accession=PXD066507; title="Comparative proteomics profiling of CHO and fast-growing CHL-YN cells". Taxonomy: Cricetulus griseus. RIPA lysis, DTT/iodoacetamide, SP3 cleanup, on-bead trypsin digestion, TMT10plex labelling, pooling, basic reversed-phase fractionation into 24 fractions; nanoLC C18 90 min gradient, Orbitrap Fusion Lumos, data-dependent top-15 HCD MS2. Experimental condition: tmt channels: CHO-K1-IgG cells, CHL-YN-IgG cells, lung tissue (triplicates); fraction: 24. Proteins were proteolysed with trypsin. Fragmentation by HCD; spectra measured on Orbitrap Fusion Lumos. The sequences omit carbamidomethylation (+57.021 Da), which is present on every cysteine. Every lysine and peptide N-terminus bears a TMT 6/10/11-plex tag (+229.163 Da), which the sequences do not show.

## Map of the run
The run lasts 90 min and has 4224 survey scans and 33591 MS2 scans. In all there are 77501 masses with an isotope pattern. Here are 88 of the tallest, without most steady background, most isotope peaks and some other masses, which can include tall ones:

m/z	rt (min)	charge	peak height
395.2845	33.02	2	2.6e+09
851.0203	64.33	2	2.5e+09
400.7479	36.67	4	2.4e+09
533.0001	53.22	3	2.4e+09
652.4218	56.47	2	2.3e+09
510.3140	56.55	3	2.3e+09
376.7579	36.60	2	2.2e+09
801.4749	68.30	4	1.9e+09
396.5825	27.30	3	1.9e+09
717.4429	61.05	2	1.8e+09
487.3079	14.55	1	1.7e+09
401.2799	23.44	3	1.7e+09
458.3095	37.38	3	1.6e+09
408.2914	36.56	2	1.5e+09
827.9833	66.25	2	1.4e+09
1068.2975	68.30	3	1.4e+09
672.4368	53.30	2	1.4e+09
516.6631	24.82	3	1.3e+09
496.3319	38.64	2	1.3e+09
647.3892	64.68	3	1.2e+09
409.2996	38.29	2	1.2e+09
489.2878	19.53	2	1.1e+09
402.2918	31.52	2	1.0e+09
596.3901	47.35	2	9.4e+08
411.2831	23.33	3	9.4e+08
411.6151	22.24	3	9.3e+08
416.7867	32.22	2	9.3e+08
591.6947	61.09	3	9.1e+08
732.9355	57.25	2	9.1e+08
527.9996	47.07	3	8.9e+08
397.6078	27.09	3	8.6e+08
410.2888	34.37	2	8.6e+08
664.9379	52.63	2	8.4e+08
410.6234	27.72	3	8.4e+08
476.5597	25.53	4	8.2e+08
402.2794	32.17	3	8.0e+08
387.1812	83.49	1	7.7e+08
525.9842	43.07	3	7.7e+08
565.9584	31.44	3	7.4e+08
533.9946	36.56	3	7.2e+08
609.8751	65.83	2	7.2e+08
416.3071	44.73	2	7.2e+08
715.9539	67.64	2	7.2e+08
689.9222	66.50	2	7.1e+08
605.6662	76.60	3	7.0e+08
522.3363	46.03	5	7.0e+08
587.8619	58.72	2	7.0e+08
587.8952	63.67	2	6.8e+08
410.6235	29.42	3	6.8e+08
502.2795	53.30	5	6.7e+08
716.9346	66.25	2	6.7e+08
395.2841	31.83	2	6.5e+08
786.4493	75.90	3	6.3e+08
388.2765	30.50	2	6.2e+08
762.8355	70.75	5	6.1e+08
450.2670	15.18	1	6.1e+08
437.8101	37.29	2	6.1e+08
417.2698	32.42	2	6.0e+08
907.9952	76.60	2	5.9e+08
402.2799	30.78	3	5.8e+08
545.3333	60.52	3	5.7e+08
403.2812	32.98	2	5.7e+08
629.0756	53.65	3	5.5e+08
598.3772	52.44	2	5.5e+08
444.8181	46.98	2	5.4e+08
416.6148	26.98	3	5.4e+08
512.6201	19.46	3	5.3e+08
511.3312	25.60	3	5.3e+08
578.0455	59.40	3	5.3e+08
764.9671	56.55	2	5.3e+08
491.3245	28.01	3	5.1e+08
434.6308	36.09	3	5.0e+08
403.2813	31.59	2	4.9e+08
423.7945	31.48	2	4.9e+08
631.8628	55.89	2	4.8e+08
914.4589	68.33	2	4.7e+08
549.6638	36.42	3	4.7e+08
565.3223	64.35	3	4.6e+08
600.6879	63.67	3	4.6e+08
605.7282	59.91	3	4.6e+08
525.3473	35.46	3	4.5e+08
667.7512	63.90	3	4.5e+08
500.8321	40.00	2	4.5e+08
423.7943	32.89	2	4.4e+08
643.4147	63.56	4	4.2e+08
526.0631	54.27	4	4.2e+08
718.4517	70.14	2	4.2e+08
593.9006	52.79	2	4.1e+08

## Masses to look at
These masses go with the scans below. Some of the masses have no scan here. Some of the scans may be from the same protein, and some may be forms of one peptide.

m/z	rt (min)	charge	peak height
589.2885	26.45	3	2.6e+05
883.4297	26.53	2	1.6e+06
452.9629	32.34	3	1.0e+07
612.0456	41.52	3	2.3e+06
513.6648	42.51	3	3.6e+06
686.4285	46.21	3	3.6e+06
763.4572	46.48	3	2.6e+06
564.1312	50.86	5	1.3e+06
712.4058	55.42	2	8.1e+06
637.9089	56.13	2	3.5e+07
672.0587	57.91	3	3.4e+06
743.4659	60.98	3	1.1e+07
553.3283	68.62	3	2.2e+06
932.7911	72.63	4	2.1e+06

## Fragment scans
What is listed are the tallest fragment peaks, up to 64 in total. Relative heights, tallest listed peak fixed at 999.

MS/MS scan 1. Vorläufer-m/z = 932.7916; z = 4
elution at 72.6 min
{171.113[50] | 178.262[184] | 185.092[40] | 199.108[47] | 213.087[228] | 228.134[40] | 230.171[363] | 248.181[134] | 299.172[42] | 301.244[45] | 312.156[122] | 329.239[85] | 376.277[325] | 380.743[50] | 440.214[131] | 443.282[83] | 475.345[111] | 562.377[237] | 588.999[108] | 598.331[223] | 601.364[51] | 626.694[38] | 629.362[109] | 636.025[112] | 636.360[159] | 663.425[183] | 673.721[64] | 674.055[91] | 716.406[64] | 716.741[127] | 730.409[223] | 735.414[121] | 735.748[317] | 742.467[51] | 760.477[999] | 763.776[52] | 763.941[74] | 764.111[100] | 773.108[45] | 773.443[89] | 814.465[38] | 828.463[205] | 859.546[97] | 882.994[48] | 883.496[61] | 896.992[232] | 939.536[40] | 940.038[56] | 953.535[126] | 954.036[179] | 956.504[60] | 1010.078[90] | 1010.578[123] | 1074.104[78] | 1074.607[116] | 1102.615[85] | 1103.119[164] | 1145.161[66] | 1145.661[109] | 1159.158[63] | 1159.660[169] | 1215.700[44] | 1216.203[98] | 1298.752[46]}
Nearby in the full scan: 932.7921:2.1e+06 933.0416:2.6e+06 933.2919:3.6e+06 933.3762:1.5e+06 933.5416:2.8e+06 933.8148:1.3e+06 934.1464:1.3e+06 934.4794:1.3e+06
Putative IDs: {"VNWTPEVNKEHLLQGLLPDVQVPTSVK": "secure, 99%"}
Protein: Structural maintenance of chromosomes flexible hinge domain-containing protein 1 (Smchd1, A0A9J7F898)
Peak assignments: 760.477 y5, 230.171 tag ion, 376.277 y1, 562.377 y3, 896.992 b11²⁺, 213.087 int PD, 598.331 b11³⁺, 730.409 b4, 828.463 b10²⁺, 663.425 y4, 954.036 b12²⁺ iso1, 1159.660 b16²⁺ iso1, 1103.119 b15²⁺ iso1, 636.360 b12³⁺ iso1, 440.214 int PEVN, 716.741 b14³⁺ iso1, 953.535 b12²⁺, 1010.578 b13²⁺ iso1, 312.156 int PDV, 735.414 b15³⁺, 1074.607 b14²⁺ iso1, 636.025 b12³⁺, 475.345 y2, 629.362 b3, 1216.203 b17²⁺ iso1, 859.546 y6, 674.055 b13³⁺ iso1, 1010.078 b13²⁺, 773.443 b16³⁺ iso1, 329.239 b1, 1102.615 b15²⁺, 443.282 b2, 1074.104 b14²⁺, 763.941 b9²⁺, 716.406 b14³⁺, 673.721 b13³⁺, 1159.158 b16²⁺, 956.504 b6, 742.467 y5-H2O, 380.743 y5²⁺, 171.113 int GL, 199.108 int TP, 1298.752 y10, 773.108 b16³⁺, 301.244 a1, 1215.700 b17²⁺, 299.172 int LQG, 228.134 int VQ, 185.092 int PD-CO

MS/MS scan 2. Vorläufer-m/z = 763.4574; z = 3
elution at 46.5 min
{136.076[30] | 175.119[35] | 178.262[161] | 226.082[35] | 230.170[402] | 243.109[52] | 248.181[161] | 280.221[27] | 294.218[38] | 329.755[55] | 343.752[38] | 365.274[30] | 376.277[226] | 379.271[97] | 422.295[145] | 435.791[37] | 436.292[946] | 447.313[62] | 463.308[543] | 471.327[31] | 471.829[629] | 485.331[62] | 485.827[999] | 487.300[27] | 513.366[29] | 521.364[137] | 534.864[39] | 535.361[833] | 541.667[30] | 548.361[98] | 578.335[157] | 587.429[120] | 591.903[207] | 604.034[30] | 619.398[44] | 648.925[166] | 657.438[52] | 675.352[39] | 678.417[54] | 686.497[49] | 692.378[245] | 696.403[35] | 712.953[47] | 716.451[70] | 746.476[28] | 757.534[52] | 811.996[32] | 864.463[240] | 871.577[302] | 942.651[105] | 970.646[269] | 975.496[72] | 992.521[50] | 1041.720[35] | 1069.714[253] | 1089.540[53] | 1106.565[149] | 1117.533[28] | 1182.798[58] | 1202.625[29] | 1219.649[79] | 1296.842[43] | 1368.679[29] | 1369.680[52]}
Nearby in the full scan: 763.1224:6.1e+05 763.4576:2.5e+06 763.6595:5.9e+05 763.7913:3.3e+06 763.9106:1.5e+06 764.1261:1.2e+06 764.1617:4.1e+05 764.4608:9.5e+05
Putative IDs: {"KVANVVINQTANDSK": "secure, 99%"}
Protein: TATA-binding protein-associated factor 172 isoform X2 (Btaf1, A0A9J7FNB1)
Peak assignments: 485.827 b5²⁺, 436.292 b4²⁺, 535.361 b6²⁺, 463.308 y2, 230.170 tag ion, 871.577 b4, 970.646 b5, 1069.714 b6, 692.378 y4, 864.463 y6, 376.277 y1, 591.903 b7²⁺, 648.925 b8²⁺, 578.335 y3, 1106.565 y8, 587.429 b1, 942.651 a5, 379.271 b3²⁺, 1219.649 y9, 975.496 y7-NH3, 1182.798 b7, 1089.540 y8-NH3, 757.534 b3, 243.109 int NQ, 992.521 y7, 686.497 b2, 712.953 b9²⁺, 1296.842 b8, 675.352 y4-NH3, 294.218 b1²⁺, 343.752 b2²⁺, 1041.720 a6, 1202.625 y9-NH3

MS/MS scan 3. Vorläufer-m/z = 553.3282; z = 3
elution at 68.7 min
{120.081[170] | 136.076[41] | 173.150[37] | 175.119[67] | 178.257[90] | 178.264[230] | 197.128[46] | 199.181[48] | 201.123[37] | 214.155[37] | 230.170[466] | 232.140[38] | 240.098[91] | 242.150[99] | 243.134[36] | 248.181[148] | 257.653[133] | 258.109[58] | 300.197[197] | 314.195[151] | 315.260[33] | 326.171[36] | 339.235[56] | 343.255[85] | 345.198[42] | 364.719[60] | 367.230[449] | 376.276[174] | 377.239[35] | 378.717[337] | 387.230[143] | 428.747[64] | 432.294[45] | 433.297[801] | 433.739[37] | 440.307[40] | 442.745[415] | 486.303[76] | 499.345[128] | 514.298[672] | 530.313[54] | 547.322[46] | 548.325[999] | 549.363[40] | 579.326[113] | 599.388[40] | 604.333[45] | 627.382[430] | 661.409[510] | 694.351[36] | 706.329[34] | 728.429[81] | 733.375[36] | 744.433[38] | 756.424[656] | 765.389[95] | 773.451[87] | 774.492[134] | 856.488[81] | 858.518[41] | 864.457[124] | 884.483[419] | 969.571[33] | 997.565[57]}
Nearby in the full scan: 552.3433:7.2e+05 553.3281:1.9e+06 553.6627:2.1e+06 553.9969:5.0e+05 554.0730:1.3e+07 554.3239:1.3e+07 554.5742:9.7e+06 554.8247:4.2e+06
Putative IDs: {"HFLEQLLDGK": "secure, 99%"}
Protein: TATA-binding protein-associated factor 172 isoform X2 (Btaf1, A0A9J7FNB1)
Peak assignments: 548.325 y3, 433.297 y2, 514.298 b2, 756.424 b4, 661.409 y4, 230.170 tag ion, 367.230 b1, 627.382 b3, 884.483 b5, 442.745 b5²⁺, 378.717 b4²⁺, 376.276 y1, 120.081 imm F, 314.195 b3²⁺, 774.492 y5, 257.653 b2²⁺, 242.150 int QL, 240.098 int EQ-H2O, 728.429 a4, 856.488 a5, 486.303 a2, 258.109 int EQ, 997.565 b6, 339.235 a1, 530.313 y3-H2O, 547.322 p-H2O³⁺, 604.333 b8-H2O²⁺, 599.388 a3, 214.155 int QL-CO, 433.739 b5-H2O²⁺, 243.134 int LE, 969.571 a6

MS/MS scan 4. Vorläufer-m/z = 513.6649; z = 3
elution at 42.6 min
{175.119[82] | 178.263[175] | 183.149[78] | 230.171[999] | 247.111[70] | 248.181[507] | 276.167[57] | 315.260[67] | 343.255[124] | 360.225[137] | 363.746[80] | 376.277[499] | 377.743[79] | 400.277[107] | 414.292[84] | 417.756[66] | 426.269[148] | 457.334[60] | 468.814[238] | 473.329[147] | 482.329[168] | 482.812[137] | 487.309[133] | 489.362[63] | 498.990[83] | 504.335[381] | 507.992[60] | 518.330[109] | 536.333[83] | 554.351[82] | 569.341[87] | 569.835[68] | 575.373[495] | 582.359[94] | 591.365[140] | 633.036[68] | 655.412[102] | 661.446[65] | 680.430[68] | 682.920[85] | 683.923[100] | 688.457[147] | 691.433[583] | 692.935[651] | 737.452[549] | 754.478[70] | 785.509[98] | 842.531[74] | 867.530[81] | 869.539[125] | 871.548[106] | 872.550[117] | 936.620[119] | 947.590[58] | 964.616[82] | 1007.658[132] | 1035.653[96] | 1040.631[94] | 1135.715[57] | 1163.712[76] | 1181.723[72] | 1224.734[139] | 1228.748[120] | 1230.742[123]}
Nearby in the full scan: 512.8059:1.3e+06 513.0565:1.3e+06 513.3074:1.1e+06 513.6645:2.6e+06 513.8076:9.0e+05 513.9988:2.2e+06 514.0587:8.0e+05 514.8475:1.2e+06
Putative IDs: {"LRPTGPLAQK": "secure, 99%"}
Protein: Ubiquitin-associated and SH3 domain-containing protein B (A0A8C2MYV9)
Peak assignments: 230.171 tag ion, 737.452 b5-NH3, 376.277 y1, 575.373 y3, 504.335 y2, 482.329 b2-NH3, 426.269 b6²⁺, 688.457 y4, 482.812 b7²⁺, 487.309 y2-NH3, 1007.658 a8, 343.255 b1, 936.620 a7, 518.330 b8²⁺, 785.509 y5, 1035.653 b8, 582.359 b9²⁺, 1040.631 y8, 964.616 b7, 377.743 b5²⁺, 1163.712 b9, 842.531 y6, 754.478 b5, 680.430 b4-NH3, 315.260 a1, 417.756 b6-NH3²⁺, 507.992 p-NH3³⁺, 947.590 b7-NH3, 1135.715 a9

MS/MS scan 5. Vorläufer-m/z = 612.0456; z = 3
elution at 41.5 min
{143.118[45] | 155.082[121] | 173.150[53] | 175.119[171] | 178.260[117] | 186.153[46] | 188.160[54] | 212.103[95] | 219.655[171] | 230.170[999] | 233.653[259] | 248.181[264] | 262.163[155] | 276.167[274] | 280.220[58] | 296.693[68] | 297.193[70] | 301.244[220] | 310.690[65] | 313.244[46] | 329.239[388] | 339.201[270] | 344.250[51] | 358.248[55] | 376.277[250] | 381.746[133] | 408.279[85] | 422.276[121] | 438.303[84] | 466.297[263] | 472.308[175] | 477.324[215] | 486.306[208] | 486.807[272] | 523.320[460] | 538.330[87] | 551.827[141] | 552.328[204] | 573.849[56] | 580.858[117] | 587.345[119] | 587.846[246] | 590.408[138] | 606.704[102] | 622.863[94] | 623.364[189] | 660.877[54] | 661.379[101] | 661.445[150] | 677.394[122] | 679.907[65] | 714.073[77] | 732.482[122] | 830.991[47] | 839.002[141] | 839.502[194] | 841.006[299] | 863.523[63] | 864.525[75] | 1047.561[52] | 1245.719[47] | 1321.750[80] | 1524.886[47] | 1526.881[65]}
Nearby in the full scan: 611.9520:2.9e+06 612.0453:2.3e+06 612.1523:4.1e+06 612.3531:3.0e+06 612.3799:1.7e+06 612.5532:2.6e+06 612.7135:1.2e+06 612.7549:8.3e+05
Putative IDs: {"KQQQMAALTK": "secure, 99%"}
Protein: Structural maintenance of chromosomes flexible hinge domain-containing protein 1 (Smchd1, A0A9J7F898)
Peak assignments: 230.170 tag ion, 376.277 y1, 477.324 y2, 486.306 b4²⁺, 661.445 y4, 551.827 b5²⁺, 590.408 y3, 732.482 y5, 422.276 b3²⁺, 587.345 b6²⁺, 622.863 b7²⁺, 863.523 y6, 358.248 b2²⁺

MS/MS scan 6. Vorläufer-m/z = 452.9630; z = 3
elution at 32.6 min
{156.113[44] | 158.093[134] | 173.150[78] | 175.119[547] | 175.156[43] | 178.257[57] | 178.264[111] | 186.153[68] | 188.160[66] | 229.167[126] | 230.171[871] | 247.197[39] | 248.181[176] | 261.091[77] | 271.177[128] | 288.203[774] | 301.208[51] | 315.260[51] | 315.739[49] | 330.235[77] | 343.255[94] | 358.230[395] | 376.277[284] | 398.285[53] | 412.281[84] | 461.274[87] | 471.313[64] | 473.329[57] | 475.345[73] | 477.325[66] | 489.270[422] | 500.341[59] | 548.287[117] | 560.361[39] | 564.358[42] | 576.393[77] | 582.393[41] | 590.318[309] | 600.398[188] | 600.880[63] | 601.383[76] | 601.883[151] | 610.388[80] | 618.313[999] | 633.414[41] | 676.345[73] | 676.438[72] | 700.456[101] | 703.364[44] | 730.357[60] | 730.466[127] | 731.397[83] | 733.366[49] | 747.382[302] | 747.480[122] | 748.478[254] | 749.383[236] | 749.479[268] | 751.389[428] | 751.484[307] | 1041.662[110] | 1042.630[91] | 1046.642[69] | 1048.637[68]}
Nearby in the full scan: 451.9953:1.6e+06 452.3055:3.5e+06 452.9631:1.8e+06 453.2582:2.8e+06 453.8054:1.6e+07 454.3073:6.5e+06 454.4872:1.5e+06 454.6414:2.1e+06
Putative IDs: {"LQRPGTVK": "probable, 90%"}
Protein: Ubiquitin-associated and SH3 domain-containing protein B (A0A8C2MYV9)
Peak assignments: 230.171 tag ion, 376.277 y1, 730.466 y5, 343.255 b1, 610.388 b3-NH3, 576.393 y3, 475.345 y2, 471.313 b2, 315.260 a1, 633.414 y4

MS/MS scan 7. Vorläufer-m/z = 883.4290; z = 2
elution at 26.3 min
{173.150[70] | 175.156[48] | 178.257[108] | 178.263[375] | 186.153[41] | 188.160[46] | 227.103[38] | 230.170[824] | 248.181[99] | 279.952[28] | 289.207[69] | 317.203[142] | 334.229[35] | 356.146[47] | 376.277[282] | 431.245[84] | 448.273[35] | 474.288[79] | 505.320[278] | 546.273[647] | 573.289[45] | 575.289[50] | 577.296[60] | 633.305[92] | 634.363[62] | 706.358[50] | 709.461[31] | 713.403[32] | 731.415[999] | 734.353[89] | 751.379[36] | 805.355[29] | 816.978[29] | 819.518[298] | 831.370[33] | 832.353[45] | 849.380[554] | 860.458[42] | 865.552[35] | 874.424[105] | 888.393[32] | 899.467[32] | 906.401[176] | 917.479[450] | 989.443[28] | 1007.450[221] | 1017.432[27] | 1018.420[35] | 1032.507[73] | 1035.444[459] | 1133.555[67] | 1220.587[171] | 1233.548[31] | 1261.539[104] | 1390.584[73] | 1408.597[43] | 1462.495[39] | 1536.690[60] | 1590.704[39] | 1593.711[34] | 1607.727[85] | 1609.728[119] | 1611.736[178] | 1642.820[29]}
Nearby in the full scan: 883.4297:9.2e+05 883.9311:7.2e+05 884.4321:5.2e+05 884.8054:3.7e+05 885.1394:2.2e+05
Putative IDs: {"SNDSTDGEPEEK": "secure, 99%"}
Protein: TATA-binding protein-associated factor 172 isoform X2 (Btaf1, A0A9J7FNB1)
Peak assignments: 731.415 y4, 230.170 tag ion, 546.273 b3, 849.380 b6, 1035.444 b8, 917.479 y6, 376.277 y1, 505.320 y2, 1007.450 a8, 906.401 b7, 1220.587 y9, 317.203 b1, 874.424 p-H2O²⁺, 1261.539 b10, 633.305 b4, 734.353 b5, 431.245 b2, 1390.584 b11, 1032.507 y7, 289.207 a1, 1133.555 y8, 634.363 y3, 706.358 a5, 356.146 int EPE, 832.353 b6-NH3, 860.458 y5, 227.103 int EP, 1018.420 b8-NH3, 831.370 b6-H2O, 888.393 b7-H2O, 899.467 y6-H2O, 713.403 y4-H2O, 1233.548 a10, 1017.432 b8-H2O

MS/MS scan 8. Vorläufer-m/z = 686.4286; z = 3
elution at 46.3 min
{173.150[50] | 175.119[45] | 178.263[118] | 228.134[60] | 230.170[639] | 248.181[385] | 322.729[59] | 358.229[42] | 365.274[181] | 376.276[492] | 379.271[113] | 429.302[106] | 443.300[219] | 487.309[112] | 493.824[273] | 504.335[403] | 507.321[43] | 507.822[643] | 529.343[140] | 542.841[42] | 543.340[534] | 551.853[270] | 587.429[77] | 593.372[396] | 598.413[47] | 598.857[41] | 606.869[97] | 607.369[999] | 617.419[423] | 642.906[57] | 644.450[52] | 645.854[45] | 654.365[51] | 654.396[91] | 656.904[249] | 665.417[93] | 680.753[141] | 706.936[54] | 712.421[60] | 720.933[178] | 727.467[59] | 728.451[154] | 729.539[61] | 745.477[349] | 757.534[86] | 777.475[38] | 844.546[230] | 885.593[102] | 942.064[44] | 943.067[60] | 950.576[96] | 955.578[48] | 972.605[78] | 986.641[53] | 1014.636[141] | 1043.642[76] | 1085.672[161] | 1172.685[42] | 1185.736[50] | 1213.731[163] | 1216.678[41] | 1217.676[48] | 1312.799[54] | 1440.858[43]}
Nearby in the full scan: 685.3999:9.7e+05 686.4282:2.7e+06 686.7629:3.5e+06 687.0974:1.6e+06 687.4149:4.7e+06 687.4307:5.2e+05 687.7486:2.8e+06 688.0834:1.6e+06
Putative IDs: {"KGIQEAQVQLQK": "secure, 99%"}
Protein: Pyridoxal-dependent decarboxylase domain-containing protein 1 (H671_1g2072, A0A061IPF9)
Peak assignments: 607.369 b7²⁺, 507.822 b5²⁺, 230.170 tag ion, 543.340 b6²⁺, 376.276 y1, 617.419 y3, 504.335 y2, 745.477 y4, 656.904 b8²⁺, 844.546 y5, 443.300 b4²⁺, 720.933 b9²⁺, 1213.731 b7, 1085.672 b6, 728.451 y4-NH3, 680.753 p-NH3³⁺, 1014.636 b5, 379.271 b3²⁺, 487.309 y2-NH3, 885.593 b4, 757.534 b3, 972.605 y6, 587.429 b1, 1043.642 y7, 729.539 a3, 712.421 b9-NH3²⁺, 228.134 int QV, 727.467 y4-H2O, 322.729 b2²⁺, 1312.799 b8, 986.641 a5, 644.450 b2, 1185.736 a7, 955.578 y6-NH3, 1440.858 b9, 1172.685 y8, 598.857 b7-NH3²⁺, 777.475 b10²⁺

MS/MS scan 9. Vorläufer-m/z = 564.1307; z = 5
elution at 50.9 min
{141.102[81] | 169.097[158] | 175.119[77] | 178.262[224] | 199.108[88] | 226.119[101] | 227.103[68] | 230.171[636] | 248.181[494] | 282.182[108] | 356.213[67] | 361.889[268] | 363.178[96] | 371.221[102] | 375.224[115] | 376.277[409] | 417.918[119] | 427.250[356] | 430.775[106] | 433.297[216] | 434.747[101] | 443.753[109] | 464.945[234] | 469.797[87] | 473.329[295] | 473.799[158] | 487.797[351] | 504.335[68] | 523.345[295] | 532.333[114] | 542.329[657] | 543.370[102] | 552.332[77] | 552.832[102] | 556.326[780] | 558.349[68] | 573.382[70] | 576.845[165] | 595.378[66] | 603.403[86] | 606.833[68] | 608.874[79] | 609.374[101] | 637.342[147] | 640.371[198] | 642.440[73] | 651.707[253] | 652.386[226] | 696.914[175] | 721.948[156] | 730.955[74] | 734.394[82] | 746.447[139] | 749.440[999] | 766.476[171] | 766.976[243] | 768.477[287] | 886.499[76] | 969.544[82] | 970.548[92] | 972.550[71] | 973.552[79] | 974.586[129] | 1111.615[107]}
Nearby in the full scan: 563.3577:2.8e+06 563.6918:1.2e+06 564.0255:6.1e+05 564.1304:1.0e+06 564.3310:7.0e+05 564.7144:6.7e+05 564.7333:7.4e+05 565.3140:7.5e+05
Putative IDs: {"KLCNHPALVLTPQHPEFK": "secure, 99%"}
Protein: TATA-binding protein-associated factor 172 isoform X2 (Btaf1, A0A9J7FNB1)
Peak assignments: 749.440 y4, 556.326 b5²⁺, 230.171 tag ion, 376.277 y1, 427.250 b7³⁺, 487.797 b4²⁺, 523.345 y2, 464.945 b8³⁺, 652.386 y3, 640.371 b7²⁺, 696.914 b8²⁺, 169.097 int PA, 746.447 b9²⁺, 974.586 b4, 375.224 y4²⁺, 443.753 y5²⁺, 282.182 int PAL, 1111.615 y7, 430.775 b3²⁺, 371.221 b5³⁺, 226.119 int PQ, 434.747 y5-H2O²⁺, 363.178 int PQH, 199.108 int TP, 141.102 int PA-CO, 886.499 y5, 606.833 y8²⁺, 227.103 int PE, 595.378 int PALVLT

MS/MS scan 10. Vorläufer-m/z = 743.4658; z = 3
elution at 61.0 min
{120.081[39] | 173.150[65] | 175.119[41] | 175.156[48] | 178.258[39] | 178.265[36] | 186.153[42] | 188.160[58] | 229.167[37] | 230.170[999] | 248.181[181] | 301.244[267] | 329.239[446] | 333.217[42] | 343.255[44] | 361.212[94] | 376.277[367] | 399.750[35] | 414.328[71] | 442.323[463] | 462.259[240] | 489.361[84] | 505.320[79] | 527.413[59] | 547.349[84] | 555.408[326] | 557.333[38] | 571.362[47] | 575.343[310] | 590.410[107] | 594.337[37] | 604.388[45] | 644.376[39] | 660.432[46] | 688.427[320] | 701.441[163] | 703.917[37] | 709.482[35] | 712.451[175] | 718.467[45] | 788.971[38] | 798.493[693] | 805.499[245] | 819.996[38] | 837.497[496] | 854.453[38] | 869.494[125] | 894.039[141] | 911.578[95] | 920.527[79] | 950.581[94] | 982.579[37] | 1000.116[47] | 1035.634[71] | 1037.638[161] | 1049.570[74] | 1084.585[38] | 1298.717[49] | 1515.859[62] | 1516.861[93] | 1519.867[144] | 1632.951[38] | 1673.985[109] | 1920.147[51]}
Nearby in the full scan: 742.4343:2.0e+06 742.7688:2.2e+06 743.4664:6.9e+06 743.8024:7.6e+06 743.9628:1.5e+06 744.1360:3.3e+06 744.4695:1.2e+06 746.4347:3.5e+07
Putative IDs: {"VILPGLKEDSQTLK": "secure, 99%"}
Protein: Structural maintenance of chromosomes flexible hinge domain-containing protein 1 (Smchd1, A0A9J7F898)
Peak assignments: 230.170 tag ion, 837.497 y11²⁺, 442.323 b2, 329.239 b1, 376.277 y1, 555.408 b3, 301.244 a1, 805.499 y5, 712.451 b9²⁺, 701.441 y4-NH3, 894.039 y12²⁺, 869.494 int PGLKED, 1673.985 y11, 590.410 y3, 950.581 y13²⁺, 489.361 y2, 920.527 y6, 1049.570 y7, 414.328 a2, 527.413 a3, 718.467 y4, 788.971 y10²⁺, 819.996 b11²⁺, 703.917 y8²⁺, 709.482 b5

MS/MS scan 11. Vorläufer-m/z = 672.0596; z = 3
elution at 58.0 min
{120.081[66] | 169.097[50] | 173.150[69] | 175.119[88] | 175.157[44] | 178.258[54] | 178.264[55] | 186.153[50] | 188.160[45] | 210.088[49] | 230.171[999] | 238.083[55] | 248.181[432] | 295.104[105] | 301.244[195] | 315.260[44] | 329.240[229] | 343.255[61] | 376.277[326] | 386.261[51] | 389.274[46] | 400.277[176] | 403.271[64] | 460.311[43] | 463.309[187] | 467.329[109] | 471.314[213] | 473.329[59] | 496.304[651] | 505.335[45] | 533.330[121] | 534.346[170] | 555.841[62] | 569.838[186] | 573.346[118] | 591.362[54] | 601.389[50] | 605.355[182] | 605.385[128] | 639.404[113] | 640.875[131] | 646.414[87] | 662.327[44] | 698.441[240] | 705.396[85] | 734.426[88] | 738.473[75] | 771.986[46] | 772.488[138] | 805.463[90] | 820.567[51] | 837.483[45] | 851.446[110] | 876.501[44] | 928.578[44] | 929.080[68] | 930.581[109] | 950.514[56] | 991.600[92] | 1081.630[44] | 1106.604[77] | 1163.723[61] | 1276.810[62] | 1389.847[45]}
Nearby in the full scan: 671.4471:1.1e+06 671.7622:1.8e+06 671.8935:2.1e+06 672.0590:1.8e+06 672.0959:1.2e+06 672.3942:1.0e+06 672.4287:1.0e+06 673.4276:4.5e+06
Putative IDs: {"KFAADFAAEAASK": "secure, 99%"}
Protein: Ubiquitin-associated and SH3 domain-containing protein B (A0A8C2MYV9)
Peak assignments: 230.171 tag ion, 496.304 b5²⁺, 376.277 y1, 463.309 y2, 569.838 b6²⁺, 605.355 b7²⁺, 534.346 y3, 640.875 b8²⁺, 605.385 y4, 991.600 b5, 805.463 y6, 734.426 y5, 705.396 b9²⁺, 120.081 imm F, 403.271 b3²⁺, 876.501 y7
Further peaks fit a co-eluting peptide: VAAPAVLNDISKK, charge 3, m/z 671.76; its peaks: 400.277 b2, 471.314 b3, 639.404 b5, 738.473 b6, 820.567 y3

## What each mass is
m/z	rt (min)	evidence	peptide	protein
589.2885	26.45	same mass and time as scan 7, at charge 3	SNDSTDGEPEEK	Btaf1
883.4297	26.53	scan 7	SNDSTDGEPEEK	Btaf1
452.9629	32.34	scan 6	LQRPGTVK	Ubiquitin-associated and SH3 domain-containing protein B (A0A8C2MYV9)
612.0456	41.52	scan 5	KQQQMAALTK	Smchd1
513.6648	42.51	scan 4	LRPTGPLAQK	Ubiquitin-associated and SH3 domain-containing protein B (A0A8C2MYV9)
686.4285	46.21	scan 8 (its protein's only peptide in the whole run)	KGIQEAQVQLQK	Pyridoxal-dependent decarboxylase domain-containing protein 1 (A0A061IPF9) (rests on one peptide)
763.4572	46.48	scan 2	KVANVVINQTANDSK	Btaf1
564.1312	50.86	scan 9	KLCNHPALVLTPQHPEFK	Btaf1
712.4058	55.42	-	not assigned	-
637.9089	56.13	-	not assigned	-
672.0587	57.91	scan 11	KFAADFAAEAASK	Ubiquitin-associated and SH3 domain-containing protein B (A0A8C2MYV9)
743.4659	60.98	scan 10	VILPGLKEDSQTLK	Smchd1
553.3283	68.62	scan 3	HFLEQLLDGK	Btaf1
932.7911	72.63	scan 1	VNWTPEVNKEHLLQGLLPDVQVPTSVK	Smchd1

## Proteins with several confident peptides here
- Scans 1, 5 and 10: 3 peptides of Structural maintenance of chromosomes flexible hinge domain-containing protein 1 (Smchd1, A0A9J7F898). These scans cover residues 903-916, 1090-1116 and 1616-1625 of its 2003 residues.
- Scans 2, 3, 7 and 9: 4 peptides of TATA-binding protein-associated factor 172 isoform X2 (Btaf1, A0A9J7FNB1). These scans cover residues 233-244, 247-261, 1241-1250 and 1576-1593 of its 1848 residues.
- Scans 4, 6 and 11: 3 peptides of Ubiquitin-associated and SH3 domain-containing protein B (A0A8C2MYV9). These scans cover residues 18-25, 83-92 and 176-188 of its 638 residues.